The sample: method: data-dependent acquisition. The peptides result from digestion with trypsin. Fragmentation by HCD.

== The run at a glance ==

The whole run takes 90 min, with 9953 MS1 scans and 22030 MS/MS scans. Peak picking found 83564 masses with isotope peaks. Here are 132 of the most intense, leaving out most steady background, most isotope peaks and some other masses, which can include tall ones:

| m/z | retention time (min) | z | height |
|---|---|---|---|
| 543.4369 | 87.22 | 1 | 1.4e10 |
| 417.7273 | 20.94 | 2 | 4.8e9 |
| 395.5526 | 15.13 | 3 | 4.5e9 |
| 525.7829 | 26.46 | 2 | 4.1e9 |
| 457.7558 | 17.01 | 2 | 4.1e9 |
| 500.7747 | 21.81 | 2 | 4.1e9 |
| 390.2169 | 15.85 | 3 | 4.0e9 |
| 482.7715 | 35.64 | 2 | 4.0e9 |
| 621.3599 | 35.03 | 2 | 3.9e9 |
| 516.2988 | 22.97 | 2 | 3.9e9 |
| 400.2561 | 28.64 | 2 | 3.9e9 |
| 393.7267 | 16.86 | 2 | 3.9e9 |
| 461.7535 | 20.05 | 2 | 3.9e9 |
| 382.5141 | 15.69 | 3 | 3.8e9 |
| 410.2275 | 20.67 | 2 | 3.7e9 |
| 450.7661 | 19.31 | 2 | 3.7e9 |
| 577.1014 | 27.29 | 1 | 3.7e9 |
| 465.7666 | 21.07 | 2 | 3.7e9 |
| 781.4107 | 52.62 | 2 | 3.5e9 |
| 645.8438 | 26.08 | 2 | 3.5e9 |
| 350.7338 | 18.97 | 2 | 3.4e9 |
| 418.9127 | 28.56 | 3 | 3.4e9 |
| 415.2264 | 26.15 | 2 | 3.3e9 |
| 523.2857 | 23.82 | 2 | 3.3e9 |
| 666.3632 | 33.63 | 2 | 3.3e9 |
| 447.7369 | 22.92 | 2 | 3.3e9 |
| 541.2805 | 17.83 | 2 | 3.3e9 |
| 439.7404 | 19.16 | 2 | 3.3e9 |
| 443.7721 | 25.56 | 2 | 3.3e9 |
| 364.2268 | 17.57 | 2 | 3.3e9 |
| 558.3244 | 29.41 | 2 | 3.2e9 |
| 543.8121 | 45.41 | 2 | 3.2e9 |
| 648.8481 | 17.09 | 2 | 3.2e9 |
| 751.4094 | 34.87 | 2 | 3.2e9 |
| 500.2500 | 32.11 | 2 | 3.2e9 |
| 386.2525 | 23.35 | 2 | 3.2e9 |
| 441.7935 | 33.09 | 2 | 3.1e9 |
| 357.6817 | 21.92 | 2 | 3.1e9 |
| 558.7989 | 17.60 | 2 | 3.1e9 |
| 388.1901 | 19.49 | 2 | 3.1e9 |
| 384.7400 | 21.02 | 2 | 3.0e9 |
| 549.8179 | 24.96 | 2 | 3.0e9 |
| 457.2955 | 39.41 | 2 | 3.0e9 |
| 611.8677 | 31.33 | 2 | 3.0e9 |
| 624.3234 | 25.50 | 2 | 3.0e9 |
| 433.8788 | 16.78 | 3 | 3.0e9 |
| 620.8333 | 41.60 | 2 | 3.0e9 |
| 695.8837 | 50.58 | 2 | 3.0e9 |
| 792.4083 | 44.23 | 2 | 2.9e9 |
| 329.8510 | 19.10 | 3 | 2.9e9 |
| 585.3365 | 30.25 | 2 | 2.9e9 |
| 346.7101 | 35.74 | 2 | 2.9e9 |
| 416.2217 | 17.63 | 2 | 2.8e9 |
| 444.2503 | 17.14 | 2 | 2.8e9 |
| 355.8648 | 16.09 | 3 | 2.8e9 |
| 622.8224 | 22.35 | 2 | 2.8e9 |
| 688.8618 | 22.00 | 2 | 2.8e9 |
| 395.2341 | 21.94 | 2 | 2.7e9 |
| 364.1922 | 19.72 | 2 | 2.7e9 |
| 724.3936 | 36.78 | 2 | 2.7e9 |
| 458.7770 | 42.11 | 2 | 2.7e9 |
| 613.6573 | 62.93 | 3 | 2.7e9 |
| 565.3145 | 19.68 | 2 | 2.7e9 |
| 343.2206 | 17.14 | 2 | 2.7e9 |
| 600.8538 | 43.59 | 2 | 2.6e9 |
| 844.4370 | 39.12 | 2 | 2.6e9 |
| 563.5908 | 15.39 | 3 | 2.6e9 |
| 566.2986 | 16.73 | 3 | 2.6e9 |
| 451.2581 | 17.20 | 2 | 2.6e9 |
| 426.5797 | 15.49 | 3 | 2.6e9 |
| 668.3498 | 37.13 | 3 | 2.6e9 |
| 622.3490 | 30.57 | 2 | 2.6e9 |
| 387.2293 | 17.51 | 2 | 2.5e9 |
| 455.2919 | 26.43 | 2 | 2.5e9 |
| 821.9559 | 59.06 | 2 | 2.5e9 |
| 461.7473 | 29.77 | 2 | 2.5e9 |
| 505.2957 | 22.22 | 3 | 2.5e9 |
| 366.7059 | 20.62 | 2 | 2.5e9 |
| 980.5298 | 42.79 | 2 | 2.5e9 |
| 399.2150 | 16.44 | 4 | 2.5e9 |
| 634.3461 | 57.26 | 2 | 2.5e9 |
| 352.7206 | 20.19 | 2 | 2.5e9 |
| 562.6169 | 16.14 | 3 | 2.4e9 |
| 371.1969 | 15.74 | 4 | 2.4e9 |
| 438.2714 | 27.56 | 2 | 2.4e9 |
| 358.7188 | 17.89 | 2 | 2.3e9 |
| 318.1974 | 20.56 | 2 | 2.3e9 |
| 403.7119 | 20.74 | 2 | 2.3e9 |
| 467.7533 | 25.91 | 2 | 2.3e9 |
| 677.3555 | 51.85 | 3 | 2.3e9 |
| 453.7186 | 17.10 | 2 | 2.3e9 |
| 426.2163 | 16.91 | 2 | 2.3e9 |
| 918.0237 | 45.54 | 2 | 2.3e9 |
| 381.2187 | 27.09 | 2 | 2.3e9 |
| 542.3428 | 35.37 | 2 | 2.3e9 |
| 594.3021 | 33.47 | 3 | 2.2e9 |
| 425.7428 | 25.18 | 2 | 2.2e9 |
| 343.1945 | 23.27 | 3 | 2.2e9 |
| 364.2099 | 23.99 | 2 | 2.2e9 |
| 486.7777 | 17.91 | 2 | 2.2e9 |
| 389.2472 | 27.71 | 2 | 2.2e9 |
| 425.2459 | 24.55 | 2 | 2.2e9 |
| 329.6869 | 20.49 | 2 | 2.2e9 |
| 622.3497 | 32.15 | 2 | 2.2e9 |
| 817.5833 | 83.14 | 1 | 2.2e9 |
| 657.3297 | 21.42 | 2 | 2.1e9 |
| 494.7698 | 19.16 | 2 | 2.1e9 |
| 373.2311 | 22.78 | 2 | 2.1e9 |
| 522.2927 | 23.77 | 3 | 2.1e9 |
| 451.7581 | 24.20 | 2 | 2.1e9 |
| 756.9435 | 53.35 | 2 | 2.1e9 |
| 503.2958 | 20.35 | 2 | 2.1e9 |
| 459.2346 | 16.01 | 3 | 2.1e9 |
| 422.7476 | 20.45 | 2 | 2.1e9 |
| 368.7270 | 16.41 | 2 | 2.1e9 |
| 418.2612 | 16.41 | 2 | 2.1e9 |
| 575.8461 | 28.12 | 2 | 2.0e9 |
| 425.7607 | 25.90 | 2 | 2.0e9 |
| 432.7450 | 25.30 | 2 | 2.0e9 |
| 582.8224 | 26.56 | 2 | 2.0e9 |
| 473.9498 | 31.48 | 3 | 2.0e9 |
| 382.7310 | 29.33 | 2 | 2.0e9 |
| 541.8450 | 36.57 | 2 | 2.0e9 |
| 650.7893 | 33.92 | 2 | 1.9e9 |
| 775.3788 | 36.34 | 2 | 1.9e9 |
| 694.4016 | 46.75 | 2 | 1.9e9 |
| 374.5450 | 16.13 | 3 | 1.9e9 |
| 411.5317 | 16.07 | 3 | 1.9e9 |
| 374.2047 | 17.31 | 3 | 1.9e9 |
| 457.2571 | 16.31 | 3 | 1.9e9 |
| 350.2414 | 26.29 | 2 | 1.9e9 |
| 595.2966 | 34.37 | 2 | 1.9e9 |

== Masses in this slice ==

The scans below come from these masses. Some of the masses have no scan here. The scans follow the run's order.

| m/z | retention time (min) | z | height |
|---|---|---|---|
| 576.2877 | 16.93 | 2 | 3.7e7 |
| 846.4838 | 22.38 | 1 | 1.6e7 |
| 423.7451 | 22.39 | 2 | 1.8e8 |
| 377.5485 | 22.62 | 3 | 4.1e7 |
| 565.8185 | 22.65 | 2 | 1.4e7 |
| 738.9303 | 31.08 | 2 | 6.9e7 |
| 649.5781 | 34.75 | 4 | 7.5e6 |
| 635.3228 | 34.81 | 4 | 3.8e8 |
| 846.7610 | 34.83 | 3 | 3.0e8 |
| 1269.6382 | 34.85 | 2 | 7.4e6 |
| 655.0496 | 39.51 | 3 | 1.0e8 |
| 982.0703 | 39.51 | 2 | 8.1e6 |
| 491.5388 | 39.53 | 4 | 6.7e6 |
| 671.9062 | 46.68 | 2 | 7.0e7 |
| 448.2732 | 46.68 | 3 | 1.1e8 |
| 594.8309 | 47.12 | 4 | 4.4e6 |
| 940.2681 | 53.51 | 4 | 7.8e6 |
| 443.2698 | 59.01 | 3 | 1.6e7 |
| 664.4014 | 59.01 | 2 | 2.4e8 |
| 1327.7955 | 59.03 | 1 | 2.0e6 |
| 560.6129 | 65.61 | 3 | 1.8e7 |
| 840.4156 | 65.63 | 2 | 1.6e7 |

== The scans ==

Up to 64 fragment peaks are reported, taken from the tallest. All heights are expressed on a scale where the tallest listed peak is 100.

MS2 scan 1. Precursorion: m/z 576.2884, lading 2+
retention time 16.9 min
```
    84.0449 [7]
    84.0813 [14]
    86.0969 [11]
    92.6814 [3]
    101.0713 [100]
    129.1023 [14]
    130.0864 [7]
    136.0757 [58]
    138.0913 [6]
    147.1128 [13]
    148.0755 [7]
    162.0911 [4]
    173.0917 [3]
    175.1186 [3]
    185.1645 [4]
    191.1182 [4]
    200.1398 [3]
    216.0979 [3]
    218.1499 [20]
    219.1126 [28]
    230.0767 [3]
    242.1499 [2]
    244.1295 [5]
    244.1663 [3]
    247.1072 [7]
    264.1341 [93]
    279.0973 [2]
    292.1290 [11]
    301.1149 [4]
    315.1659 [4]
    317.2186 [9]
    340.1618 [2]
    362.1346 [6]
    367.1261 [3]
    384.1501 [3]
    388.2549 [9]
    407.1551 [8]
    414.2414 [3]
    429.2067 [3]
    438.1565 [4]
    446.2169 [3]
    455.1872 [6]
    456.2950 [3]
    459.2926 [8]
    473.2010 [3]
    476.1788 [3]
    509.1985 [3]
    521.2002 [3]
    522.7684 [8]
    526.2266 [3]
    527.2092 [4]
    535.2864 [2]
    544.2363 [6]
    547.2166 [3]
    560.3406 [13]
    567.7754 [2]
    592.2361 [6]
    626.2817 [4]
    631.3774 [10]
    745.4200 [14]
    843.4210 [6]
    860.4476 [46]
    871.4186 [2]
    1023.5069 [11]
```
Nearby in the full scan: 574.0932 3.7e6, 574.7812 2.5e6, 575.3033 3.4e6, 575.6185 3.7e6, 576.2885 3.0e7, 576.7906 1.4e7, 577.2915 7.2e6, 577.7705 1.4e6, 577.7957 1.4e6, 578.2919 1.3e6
Assignments: 147.1128 y1, 218.1499 y2, 317.2186 y3, 388.2549 y4, 459.2926 y5, 560.3406 y6, 631.3774 y7, 745.4200 y8, 860.4476 y9, 1023.5069 y10, 292.1290 b2, 407.1551 b3, 521.2002 b4, 592.2361 b5, 129.1023 y1-H2O, 130.0864 y1-NH3, 200.1398 y2-H2O, 843.4210 y9-NH3, 101.0713 a1, 264.1341 a2, 567.7754 precursor-NH3²⁺, 173.0917 int(AT), 230.0767 int(DN), 242.1499 int(AAV), 244.1295 int(ATA), 279.0973 int(YD), 301.1149 int(DNA), 315.1659 int(ATAA), 84.0813 Imm-K-NH3, 136.0757 Imm-Y
Best candidate: [Carbamidomethyl]-AYDNATAAVAK
How sure: 0.85
Other contenders: anything else (confidence 0.15)

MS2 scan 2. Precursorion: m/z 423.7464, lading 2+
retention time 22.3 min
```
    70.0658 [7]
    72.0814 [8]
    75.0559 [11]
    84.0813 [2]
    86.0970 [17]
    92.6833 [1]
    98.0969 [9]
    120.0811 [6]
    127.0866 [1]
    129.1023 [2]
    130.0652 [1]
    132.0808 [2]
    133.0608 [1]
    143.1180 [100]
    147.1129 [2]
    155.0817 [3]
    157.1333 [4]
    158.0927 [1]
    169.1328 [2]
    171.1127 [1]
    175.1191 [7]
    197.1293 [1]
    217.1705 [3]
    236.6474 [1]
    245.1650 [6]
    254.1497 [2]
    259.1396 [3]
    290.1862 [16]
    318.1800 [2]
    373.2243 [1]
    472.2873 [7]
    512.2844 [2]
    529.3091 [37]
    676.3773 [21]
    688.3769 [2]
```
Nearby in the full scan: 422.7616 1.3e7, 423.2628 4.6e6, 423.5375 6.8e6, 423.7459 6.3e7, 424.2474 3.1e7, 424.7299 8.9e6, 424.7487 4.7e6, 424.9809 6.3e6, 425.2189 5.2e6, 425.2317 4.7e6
Assignments: 175.1191 y1, 472.2873 y4, 236.6474 y4²⁺, 529.3091 y5, 676.3773 y6, 171.1127 b1, 318.1800 b2, 158.0927 y1-NH3, 259.1396 y2-NH3, 512.2844 y5-NH3, 143.1180 a1, 290.1862 a2, 127.0866 int(GP-CO), 155.0817 int(GP), 169.1328 int(PV-CO), 197.1293 int(PV), 254.1497 int(GPV), 70.0658 Imm-P, 72.0814 Imm-V, 86.0970 Imm-L/I, 120.0811 Imm-F
Best candidate: [Carbamidomethyl]-IFGPVTR
How sure: 0.85
Other contenders: anything else (confidence 0.15)

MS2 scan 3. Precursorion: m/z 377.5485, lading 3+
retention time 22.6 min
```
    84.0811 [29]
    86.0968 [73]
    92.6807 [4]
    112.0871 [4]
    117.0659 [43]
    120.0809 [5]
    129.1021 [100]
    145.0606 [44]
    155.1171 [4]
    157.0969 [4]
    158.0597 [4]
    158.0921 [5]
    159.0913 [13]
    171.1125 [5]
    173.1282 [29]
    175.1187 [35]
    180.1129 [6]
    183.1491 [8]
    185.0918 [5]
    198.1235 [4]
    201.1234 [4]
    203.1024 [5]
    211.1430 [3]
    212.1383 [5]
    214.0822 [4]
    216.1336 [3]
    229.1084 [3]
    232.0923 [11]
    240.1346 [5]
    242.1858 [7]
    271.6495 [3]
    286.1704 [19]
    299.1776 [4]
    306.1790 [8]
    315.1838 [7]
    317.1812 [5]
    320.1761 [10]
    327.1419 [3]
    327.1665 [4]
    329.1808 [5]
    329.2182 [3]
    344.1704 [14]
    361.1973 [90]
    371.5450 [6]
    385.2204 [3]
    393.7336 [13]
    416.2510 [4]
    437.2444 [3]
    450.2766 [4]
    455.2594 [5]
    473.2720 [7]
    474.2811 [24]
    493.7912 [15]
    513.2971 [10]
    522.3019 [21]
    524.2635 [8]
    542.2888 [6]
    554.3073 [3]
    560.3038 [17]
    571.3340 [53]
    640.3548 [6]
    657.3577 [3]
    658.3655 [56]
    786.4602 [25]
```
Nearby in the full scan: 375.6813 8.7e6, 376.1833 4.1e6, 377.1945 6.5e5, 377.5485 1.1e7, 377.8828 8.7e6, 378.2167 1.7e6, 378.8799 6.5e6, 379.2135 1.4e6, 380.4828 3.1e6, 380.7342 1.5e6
Assignments: 175.1187 y1, 361.1973 y2, 474.2811 y3, 571.3340 y4, 286.1704 y4²⁺, 658.3655 y5, 786.4602 y6, 393.7336 y6²⁺, 450.2766 y7²⁺, 493.7912 y8²⁺, 522.3019 y9²⁺, 145.0606 b2, 232.0923 b3, 473.2720 b5, 560.3038 b6, 657.3577 b7, 329.1808 b7²⁺, 158.0921 y1-NH3, 344.1704 y2-NH3, 554.3073 y4-NH3, 640.3548 y5-H2O, 385.2204 y6-NH3²⁺, 513.2971 y9-H2O²⁺, 214.0822 b3-H2O, 327.1665 b4-H2O, 455.2594 b5-H2O, 542.2888 b6-H2O, 271.6495 b6-H2O²⁺, 320.1761 b7-H2O²⁺, 117.0659 a2, 371.5450 precursor-H2O³⁺, 157.0969 int(SP-CO), 173.1282 int(SI-CO), 183.1491 int(PI-CO), 185.0918 int(SP), 198.1235 int(KS-H2O), 201.1234 int(SI), 211.1430 int(PI), 216.1336 int(KS), 242.1858 int(IK), 329.2182 int(SIK), 416.2510 int(SIKS), 84.0811 Imm-K-NH3, 86.0968 Imm-L/I, 112.0871 Imm-R-NH3, 159.0913 Imm-W
Best candidate: SGSIKSPIWR
How sure: 0.99

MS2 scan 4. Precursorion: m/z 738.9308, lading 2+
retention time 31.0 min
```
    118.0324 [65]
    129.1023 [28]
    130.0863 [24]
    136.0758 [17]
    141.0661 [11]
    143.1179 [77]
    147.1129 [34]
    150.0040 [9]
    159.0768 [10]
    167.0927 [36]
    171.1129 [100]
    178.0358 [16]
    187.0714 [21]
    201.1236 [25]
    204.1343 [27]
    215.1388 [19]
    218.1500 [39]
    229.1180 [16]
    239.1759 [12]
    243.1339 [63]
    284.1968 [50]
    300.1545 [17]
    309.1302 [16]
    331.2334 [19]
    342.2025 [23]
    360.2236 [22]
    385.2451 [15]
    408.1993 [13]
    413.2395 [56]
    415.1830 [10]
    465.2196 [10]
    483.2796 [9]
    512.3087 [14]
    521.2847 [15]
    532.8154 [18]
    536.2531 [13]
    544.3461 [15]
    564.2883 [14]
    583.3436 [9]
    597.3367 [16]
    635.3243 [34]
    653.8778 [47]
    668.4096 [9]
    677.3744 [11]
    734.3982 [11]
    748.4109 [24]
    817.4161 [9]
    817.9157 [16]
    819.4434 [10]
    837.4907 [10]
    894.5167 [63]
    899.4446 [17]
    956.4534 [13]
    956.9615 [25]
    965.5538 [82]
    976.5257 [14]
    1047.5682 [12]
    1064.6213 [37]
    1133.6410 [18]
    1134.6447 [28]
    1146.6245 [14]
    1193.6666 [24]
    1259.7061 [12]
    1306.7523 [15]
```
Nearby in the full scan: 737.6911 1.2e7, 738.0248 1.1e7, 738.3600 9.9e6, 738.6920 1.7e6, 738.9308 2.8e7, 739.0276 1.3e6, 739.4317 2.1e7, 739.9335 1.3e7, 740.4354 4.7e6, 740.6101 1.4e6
Assignments: 147.1129 y1, 218.1500 y2, 331.2334 y3, 544.3461 y5, 837.4907 y7, 894.5167 y8, 965.5538 y9, 483.2796 y9²⁺, 1064.6213 y10, 532.8154 y10²⁺, 1193.6666 y11, 597.3367 y11²⁺, 1306.7523 y12, 653.8778 y12²⁺, 171.1129 b2, 284.1968 b3, 413.2395 b4, 512.3087 b5, 583.3436 b6, 1047.5682 b10, 1146.6245 b11, 1259.7061 b12, 129.1023 y1-H2O, 130.0863 y1-NH3, 201.1236 y2-NH3, 143.1179 a2, 385.2451 a4, 215.1388 int(LE-CO), 229.1180 int(EV), 243.1339 int(LE), 300.1545 int(EVA), 309.1302 int(H[Carbamidomethyl]N), 342.2025 int(VLE), 408.1993 int(VH[Carbamidomethyl]N), 465.2196 int(GVH[Carbamidomethyl]N), 521.2847 int(H[Carbamidomethyl]NVL)
Best candidate: AVLEVAGVH[Carbamidomethyl]NVLAK
How sure: 0.75
Other contenders: anything else (confidence 0.25)

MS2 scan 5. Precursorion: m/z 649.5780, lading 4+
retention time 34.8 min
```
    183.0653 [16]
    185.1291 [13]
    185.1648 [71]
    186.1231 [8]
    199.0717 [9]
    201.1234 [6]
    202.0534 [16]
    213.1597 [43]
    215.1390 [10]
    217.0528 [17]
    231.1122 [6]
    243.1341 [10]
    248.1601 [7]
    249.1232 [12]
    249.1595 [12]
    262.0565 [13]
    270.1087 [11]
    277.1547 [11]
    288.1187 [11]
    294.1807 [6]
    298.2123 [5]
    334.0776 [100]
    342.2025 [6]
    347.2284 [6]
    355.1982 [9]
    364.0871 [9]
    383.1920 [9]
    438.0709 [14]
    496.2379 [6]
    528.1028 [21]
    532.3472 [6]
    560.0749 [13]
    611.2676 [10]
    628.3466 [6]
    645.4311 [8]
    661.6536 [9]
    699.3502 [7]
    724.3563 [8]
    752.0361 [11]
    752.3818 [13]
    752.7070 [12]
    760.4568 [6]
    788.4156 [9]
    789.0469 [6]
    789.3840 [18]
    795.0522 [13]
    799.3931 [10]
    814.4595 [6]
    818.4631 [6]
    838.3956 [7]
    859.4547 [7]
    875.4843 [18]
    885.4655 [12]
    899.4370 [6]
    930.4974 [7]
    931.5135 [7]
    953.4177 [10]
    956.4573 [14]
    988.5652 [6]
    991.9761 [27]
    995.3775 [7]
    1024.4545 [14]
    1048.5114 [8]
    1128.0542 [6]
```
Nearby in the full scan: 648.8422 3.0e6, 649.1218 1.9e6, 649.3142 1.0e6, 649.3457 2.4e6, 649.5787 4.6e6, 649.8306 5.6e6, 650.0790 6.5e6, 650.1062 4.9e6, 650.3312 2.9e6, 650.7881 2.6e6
Assignments: 248.1601 y2, 347.2284 y3, 532.3472 y4, 645.4311 y5, 760.4568 y6, 875.4843 y7, 988.5652 y8, 799.3931 y14²⁺, 899.4370 y16²⁺, 956.4573 y17²⁺, 991.9761 y18²⁺, 661.6536 y18³⁺, 1048.5114 y19²⁺, 699.3502 y19³⁺, 752.0361 y21³⁺, 795.0522 y22³⁺, 213.1597 b2, 342.2025 b3, 185.1648 a2, 270.1087 int(ESA-H2O), 288.1187 int(ESA)
Best candidate: VLESAIANAEHNDGADIDDLK[Carbamidomethyl]VTK
How sure: 0.75
Other contenders: anything else (confidence 0.25)

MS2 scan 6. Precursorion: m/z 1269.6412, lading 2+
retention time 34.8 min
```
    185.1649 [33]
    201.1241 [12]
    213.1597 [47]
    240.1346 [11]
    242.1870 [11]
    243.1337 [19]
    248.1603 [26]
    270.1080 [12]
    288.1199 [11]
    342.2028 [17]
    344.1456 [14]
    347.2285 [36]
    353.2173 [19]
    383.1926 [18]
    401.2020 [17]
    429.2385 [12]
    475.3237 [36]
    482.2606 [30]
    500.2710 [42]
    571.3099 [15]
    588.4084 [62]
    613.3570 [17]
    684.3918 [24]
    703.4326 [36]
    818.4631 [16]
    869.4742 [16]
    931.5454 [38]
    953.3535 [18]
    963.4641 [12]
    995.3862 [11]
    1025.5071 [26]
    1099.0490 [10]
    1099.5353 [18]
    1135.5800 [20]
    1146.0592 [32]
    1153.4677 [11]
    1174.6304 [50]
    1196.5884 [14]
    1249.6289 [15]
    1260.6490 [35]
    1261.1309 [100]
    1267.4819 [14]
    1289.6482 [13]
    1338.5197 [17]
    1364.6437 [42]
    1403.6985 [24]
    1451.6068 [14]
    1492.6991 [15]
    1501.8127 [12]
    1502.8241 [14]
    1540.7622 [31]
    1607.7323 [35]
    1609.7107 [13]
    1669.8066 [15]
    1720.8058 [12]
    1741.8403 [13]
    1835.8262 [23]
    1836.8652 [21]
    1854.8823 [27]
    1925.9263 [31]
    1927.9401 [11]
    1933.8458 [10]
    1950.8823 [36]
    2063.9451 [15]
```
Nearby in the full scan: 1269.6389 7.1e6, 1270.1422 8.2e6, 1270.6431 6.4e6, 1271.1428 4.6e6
Assignments: 248.1603 y2, 347.2285 y3, 475.3237 y4, 588.4084 y5, 703.4326 y6, 818.4631 y7, 931.5454 y8, 1174.6304 y11, 1289.6482 y12, 1403.6985 y13, 1540.7622 y14, 1669.8066 y15, 1854.8823 y17, 1925.9263 y18, 963.4641 y18²⁺, 1099.0490 y21²⁺, 213.1597 b2, 342.2028 b3, 429.2385 b4, 500.2710 b5, 613.3570 b6, 684.3918 b7, 869.4742 b9, 1135.5800 b11, 1249.6289 b12, 1364.6437 b13, 1492.6991 b15, 1607.7323 b16, 1720.8058 b17, 1835.8262 b18, 1950.8823 b19, 2063.9451 b20, 1146.0592 b22²⁺, 1196.5884 b23²⁺, 1836.8652 y17-H2O, 482.2606 b5-H2O, 1933.8458 b19-NH3, 185.1649 a2, 1261.1309 precursor-NH3²⁺, 201.1241 int(VT), 242.1870 int(LK), 243.1337 int(LE), 270.1080 int(ESA-H2O), 288.1199 int(ESA), 344.1456 int(DID), 401.2020 int(LESA)
Best candidate: VLESAIANAEHNDGADIDDLKVTK
How sure: 0.99

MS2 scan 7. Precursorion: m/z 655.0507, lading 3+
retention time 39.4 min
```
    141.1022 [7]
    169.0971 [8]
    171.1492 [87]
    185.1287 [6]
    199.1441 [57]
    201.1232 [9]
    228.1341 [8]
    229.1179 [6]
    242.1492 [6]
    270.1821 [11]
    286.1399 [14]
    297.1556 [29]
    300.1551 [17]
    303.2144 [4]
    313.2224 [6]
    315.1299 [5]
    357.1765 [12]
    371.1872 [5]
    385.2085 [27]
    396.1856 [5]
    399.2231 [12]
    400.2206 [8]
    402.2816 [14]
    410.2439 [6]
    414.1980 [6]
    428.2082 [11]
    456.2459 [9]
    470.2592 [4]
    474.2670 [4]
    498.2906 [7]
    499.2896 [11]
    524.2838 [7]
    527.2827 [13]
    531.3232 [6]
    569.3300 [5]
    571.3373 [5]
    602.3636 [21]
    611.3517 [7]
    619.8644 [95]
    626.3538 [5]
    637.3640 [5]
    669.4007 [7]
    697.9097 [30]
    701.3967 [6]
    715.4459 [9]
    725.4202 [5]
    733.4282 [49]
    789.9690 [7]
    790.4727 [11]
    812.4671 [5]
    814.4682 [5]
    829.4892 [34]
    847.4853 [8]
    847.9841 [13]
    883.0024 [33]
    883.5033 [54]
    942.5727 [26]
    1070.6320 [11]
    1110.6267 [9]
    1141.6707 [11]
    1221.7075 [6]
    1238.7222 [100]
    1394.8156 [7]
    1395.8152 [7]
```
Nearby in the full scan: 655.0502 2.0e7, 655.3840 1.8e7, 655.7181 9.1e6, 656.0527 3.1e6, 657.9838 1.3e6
Assignments: 303.2144 y2, 402.2816 y3, 531.3232 y4, 602.3636 y5, 715.4459 y6, 829.4892 y7, 942.5727 y8, 1070.6320 y9, 1141.6707 y10, 571.3373 y10²⁺, 1238.7222 y11, 619.8644 y11²⁺, 669.4007 y12²⁺, 1394.8156 y13, 697.9097 y13²⁺, 733.4282 y14²⁺, 789.9690 y15²⁺, 847.4853 y16²⁺, 883.0024 y17²⁺, 199.1441 b2, 270.1821 b3, 385.2085 b4, 498.2906 b5, 569.3300 b6, 626.3538 b7, 725.4202 b8, 812.4671 y7-NH3, 611.3517 y11-NH3²⁺, 171.1492 a2, 141.1022 int(PA-CO), 169.0971 int(PA), 185.1287 int(IA), 201.1232 int(DI-CO), 228.1341 int(IN), 229.1179 int(DI), 242.1492 int(QI), 286.1399 int(VAD), 297.1556 int(PAQ), 300.1551 int(ADI), 357.1765 int(DIAG), 399.2231 int(VADI), 524.2838 int(PAQIN), 637.3640 int(PAQINI), 790.4727 y15²⁺ 13C, 847.9841 y16²⁺ 13C, 883.5033 y17²⁺ 13C, 1395.8152 y13 13C
Best candidate: VVADIAGVPAQINIAEVRK
How sure: 0.99

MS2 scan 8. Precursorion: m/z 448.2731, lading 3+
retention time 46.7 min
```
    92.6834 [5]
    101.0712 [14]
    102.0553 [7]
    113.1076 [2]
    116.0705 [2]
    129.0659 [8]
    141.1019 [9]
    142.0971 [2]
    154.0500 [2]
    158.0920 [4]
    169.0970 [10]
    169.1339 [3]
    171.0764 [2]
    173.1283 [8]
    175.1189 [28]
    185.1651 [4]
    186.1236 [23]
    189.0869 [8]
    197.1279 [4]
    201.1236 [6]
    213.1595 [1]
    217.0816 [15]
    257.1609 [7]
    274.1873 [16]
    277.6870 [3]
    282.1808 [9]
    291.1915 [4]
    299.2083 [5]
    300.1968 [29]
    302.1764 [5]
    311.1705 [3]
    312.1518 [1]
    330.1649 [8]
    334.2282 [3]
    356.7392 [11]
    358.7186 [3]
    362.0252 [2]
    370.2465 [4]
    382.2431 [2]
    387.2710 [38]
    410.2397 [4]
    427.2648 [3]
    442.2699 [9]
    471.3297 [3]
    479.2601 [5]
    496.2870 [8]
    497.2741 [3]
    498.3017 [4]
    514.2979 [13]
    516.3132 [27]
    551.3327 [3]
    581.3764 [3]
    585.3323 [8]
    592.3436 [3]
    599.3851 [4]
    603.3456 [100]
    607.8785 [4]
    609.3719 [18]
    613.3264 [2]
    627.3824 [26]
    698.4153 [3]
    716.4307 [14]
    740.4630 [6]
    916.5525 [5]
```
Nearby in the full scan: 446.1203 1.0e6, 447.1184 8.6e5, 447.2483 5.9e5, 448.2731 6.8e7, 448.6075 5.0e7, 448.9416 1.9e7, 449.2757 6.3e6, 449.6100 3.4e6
Assignments: 175.1189 y1, 274.1873 y2, 387.2710 y3, 516.3132 y4, 603.3456 y5, 302.1764 y5²⁺, 716.4307 y6, 358.7186 y6²⁺, 916.5525 y8, 551.3327 y9²⁺, 607.8785 y10²⁺, 129.0659 b2, 427.2648 b4, 514.2979 b5, 627.3824 b6, 740.4630 b7, 158.0920 y1-NH3, 257.1609 y2-NH3, 370.2465 y3-NH3, 498.3017 y4-H2O, 585.3323 y5-H2O, 698.4153 y6-H2O, 410.2397 b4-NH3, 496.2870 b5-H2O, 497.2741 b5-NH3, 609.3719 b6-H2O, 101.0712 a2, 599.3851 a6, 442.2699 precursor-H2O³⁺, 173.1283 int(SI-CO), 185.1651 int(LV-CO), 189.0869 int(SE-CO), 201.1236 int(SI), 213.1595 int(LV), 217.0816 int(SE), 299.2083 int(LK[Carbamidomethyl]), 330.1649 int(LSE), 102.0553 Imm-E
Best candidate: GALK[Carbamidomethyl]SILSELVR
How sure: 0.85
Other contenders: anything else (confidence 0.15)

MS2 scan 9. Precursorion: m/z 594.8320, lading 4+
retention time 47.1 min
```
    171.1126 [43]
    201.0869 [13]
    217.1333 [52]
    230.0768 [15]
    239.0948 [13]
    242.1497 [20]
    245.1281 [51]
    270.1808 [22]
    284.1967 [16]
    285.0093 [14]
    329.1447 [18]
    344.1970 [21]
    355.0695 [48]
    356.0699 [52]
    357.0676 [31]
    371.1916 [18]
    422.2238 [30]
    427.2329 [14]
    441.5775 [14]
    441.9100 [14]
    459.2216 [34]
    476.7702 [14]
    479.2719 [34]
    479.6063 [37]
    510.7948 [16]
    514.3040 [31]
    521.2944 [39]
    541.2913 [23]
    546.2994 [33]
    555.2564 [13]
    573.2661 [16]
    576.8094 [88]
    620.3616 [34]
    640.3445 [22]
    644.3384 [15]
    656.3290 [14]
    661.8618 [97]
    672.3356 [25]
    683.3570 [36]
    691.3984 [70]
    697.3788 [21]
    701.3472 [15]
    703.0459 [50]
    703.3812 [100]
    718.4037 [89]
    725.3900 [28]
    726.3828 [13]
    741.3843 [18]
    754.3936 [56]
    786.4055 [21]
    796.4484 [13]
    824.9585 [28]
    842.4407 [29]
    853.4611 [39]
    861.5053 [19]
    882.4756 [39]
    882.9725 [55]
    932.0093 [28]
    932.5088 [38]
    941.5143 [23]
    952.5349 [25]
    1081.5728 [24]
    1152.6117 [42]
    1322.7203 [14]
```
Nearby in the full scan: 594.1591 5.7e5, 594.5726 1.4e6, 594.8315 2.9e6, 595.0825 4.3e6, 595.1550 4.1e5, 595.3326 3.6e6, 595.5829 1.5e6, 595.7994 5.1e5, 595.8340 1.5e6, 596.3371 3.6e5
Assignments: 546.2994 y5, 683.3570 y6, 754.3936 y7, 853.4611 y8, 427.2329 y8²⁺, 952.5349 y9, 476.7702 y9²⁺, 1081.5728 y10, 541.2913 y10²⁺, 1152.6117 y11, 576.8094 y11²⁺, 1322.7203 y12, 661.8618 y12²⁺, 441.5775 y12³⁺, 718.4037 y13²⁺, 479.2719 y13³⁺, 796.4484 y15²⁺, 824.9585 y16²⁺, 882.4756 y17²⁺, 932.0093 y18²⁺, 703.0459 y20³⁺, 171.1126 b2, 270.1808 b3, 514.3040 b5, 842.4407 b9, 941.5143 b10, 201.0869 int(AE), 217.1333 int(PF-CO), 230.0768 int(DGG), 242.1497 int(K[Acetyl]A), 245.1281 int(PF), 284.1967 int(IK[Acetyl]), 329.1447 int(VDGG), 344.1970 int(VPF), 371.1916 int(K[Acetyl]AE), 422.2238 int(AHGR), 459.2216 int(PFVD), 573.2661 int(PFVDGG), 441.9100 y12³⁺ 13C, 479.6063 y13³⁺ 13C, 703.3812 y20³⁺ 13C, 882.9725 y17²⁺ 13C, 932.5088 y18²⁺ 13C
Best candidate: IGVPFVDGGVIK[Acetyl]AEVVAHGRGEK
How sure: 0.90

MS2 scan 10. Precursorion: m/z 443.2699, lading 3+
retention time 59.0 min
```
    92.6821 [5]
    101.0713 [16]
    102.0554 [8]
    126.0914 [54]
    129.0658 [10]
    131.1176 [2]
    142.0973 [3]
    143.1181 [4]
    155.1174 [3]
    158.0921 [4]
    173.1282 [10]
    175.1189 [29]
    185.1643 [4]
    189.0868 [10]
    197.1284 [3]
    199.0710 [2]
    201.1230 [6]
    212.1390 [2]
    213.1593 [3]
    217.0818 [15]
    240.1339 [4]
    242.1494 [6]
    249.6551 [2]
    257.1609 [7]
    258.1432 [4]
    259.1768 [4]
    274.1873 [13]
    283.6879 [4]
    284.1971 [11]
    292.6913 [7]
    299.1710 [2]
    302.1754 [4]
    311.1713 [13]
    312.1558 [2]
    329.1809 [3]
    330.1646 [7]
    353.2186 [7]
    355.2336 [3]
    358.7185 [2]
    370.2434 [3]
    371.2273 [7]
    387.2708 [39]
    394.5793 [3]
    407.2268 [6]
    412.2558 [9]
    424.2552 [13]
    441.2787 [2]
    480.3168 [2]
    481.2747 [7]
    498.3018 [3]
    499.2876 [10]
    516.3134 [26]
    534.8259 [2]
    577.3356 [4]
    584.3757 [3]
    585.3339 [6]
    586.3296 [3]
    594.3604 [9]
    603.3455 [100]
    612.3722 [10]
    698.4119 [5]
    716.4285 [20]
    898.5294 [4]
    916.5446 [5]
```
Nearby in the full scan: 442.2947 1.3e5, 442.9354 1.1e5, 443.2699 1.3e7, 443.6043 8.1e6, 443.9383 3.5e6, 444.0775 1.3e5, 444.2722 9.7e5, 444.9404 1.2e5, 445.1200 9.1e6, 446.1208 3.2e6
Against scan 8, the neutral mass is about 15.01 Da lighter. The peaks in common include that scan's y2, y3, y4, y5, y5²⁺, y6, y6²⁺ and y8. Shifted by that mass: scan 8's b4 to 412.2558, b5 to 499.2876, b6 to 612.3722.
Assignments: 175.1189 y1, 274.1873 y2, 387.2708 y3, 516.3134 y4, 603.3455 y5, 302.1754 y5²⁺, 716.4285 y6, 358.7185 y6²⁺, 916.5446 y8, 129.0658 b2, 242.1494 b3, 412.2558 b4, 499.2876 b5, 612.3722 b6, 158.0921 y1-NH3, 257.1609 y2-NH3, 370.2434 y3-NH3, 498.3018 y4-H2O, 249.6551 y4-H2O²⁺, 585.3339 y5-H2O, 698.4119 y6-H2O, 898.5294 y8-H2O, 534.8259 y9-H2O²⁺, 481.2747 b5-H2O, 594.3604 b6-H2O, 101.0713 a2, 584.3757 a6, 173.1282 int(SI-CO), 185.1643 int(LV-CO), 189.0868 int(SE-CO), 199.0710 int(SE-H2O), 201.1230 int(SI), 213.1593 int(LV), 217.0818 int(SE), 240.1339 int(K[Acetyl]S-H2O), 258.1432 int(K[Acetyl]S), 284.1971 int(LK[Acetyl]), 312.1558 int(LSE-H2O), 330.1646 int(LSE), 353.2186 int(LK[Acetyl]S-H2O), 355.2336 int(ALK[Acetyl]), 371.2273 int(LK[Acetyl]S), 102.0554 Imm-E, 126.0914 Imm-K(ac)-NH3, 143.1181 Imm-K(ac)
Best candidate: GALK[Acetyl]SILSELVR
How sure: 0.90

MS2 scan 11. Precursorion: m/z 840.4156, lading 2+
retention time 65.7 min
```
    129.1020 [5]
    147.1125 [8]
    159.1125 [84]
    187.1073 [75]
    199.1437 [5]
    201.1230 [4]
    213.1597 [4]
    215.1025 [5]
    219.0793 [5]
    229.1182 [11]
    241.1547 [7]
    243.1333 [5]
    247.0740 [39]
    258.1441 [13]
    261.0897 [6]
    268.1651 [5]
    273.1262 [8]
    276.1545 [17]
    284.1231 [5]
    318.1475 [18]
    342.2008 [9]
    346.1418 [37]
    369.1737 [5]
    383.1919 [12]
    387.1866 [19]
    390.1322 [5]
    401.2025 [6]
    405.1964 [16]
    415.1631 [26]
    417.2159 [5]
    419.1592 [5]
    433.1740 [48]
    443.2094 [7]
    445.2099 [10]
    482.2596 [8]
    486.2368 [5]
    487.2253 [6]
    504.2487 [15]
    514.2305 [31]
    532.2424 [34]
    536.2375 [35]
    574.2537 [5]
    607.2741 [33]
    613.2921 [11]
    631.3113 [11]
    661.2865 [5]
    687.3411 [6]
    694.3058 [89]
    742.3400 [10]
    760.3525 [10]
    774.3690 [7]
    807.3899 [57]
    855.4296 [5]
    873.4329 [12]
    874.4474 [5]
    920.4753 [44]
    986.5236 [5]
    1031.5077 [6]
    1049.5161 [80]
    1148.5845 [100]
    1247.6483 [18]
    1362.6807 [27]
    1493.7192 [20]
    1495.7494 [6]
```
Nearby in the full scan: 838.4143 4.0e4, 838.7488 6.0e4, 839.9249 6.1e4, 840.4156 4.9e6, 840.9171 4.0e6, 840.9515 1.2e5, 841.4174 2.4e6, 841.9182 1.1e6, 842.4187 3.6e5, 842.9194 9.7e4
Assignments: 147.1125 y1, 276.1545 y2, 405.1964 y3, 536.2375 y4, 607.2741 y5, 694.3058 y6, 807.3899 y7, 920.4753 y8, 1049.5161 y9, 1148.5845 y10, 1247.6483 y11, 1362.6807 y12, 1493.7192 y13, 187.1073 b2, 318.1475 b3, 433.1740 b4, 532.2424 b5, 631.3113 b6, 760.3525 b7, 873.4329 b8, 986.5236 b9, 129.1020 y1-H2O, 258.1441 y2-H2O, 387.1866 y3-H2O, 1031.5077 y9-H2O, 415.1631 b4-H2O, 514.2305 b5-H2O, 742.3400 b7-H2O, 855.4296 b8-H2O, 159.1125 a2, 504.2487 a5, 199.1437 int(VV), 201.1230 int(IS), 215.1025 int(DV), 219.0793 int(MD-CO), 229.1182 int(VE), 243.1333 int(EL), 247.0740 int(MD), 261.0897 int(ME), 342.2008 int(VEL), 346.1418 int(VMD), 390.1322 int(MEE), 419.1592 int(SAME), 443.2094 int(DVVE), 445.2099 int(VMDV)
Best candidate: SVMDVVELISAMEEK
How sure: 0.99

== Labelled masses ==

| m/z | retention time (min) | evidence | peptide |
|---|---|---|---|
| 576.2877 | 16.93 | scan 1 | [Carbamidomethyl]-AYDNATAAVAK |
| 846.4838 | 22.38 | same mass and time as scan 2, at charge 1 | [Carbamidomethyl]-IFGPVTR |
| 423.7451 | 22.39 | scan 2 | [Carbamidomethyl]-IFGPVTR |
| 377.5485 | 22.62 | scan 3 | SGSIKSPIWR |
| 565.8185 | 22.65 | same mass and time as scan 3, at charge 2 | SGSIKSPIWR |
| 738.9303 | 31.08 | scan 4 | AVLEVAGVH[Carbamidomethyl]NVLAK (uncertain) |
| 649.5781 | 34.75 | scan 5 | VLESAIANAEHNDGADIDDLK[Carbamidomethyl]VTK (uncertain) |
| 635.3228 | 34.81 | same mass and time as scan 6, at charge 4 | VLESAIANAEHNDGADIDDLKVTK |
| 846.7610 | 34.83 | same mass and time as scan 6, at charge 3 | VLESAIANAEHNDGADIDDLKVTK |
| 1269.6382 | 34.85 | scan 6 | VLESAIANAEHNDGADIDDLKVTK |
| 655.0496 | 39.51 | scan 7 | VVADIAGVPAQINIAEVRK |
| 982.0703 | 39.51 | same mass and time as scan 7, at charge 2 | VVADIAGVPAQINIAEVRK |
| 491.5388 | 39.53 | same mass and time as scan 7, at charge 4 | VVADIAGVPAQINIAEVRK |
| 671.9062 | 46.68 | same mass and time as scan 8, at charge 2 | GALK[Carbamidomethyl]SILSELVR |
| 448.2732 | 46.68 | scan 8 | GALK[Carbamidomethyl]SILSELVR |
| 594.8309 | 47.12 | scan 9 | IGVPFVDGGVIK[Acetyl]AEVVAHGRGEK |
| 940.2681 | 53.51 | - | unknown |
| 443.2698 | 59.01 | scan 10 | GALK[Acetyl]SILSELVR |
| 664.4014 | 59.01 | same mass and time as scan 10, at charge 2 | GALK[Acetyl]SILSELVR |
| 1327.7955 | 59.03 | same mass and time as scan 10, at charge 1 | GALK[Acetyl]SILSELVR |
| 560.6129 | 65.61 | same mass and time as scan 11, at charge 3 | SVMDVVELISAMEEK |
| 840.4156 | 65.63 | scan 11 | SVMDVVELISAMEEK |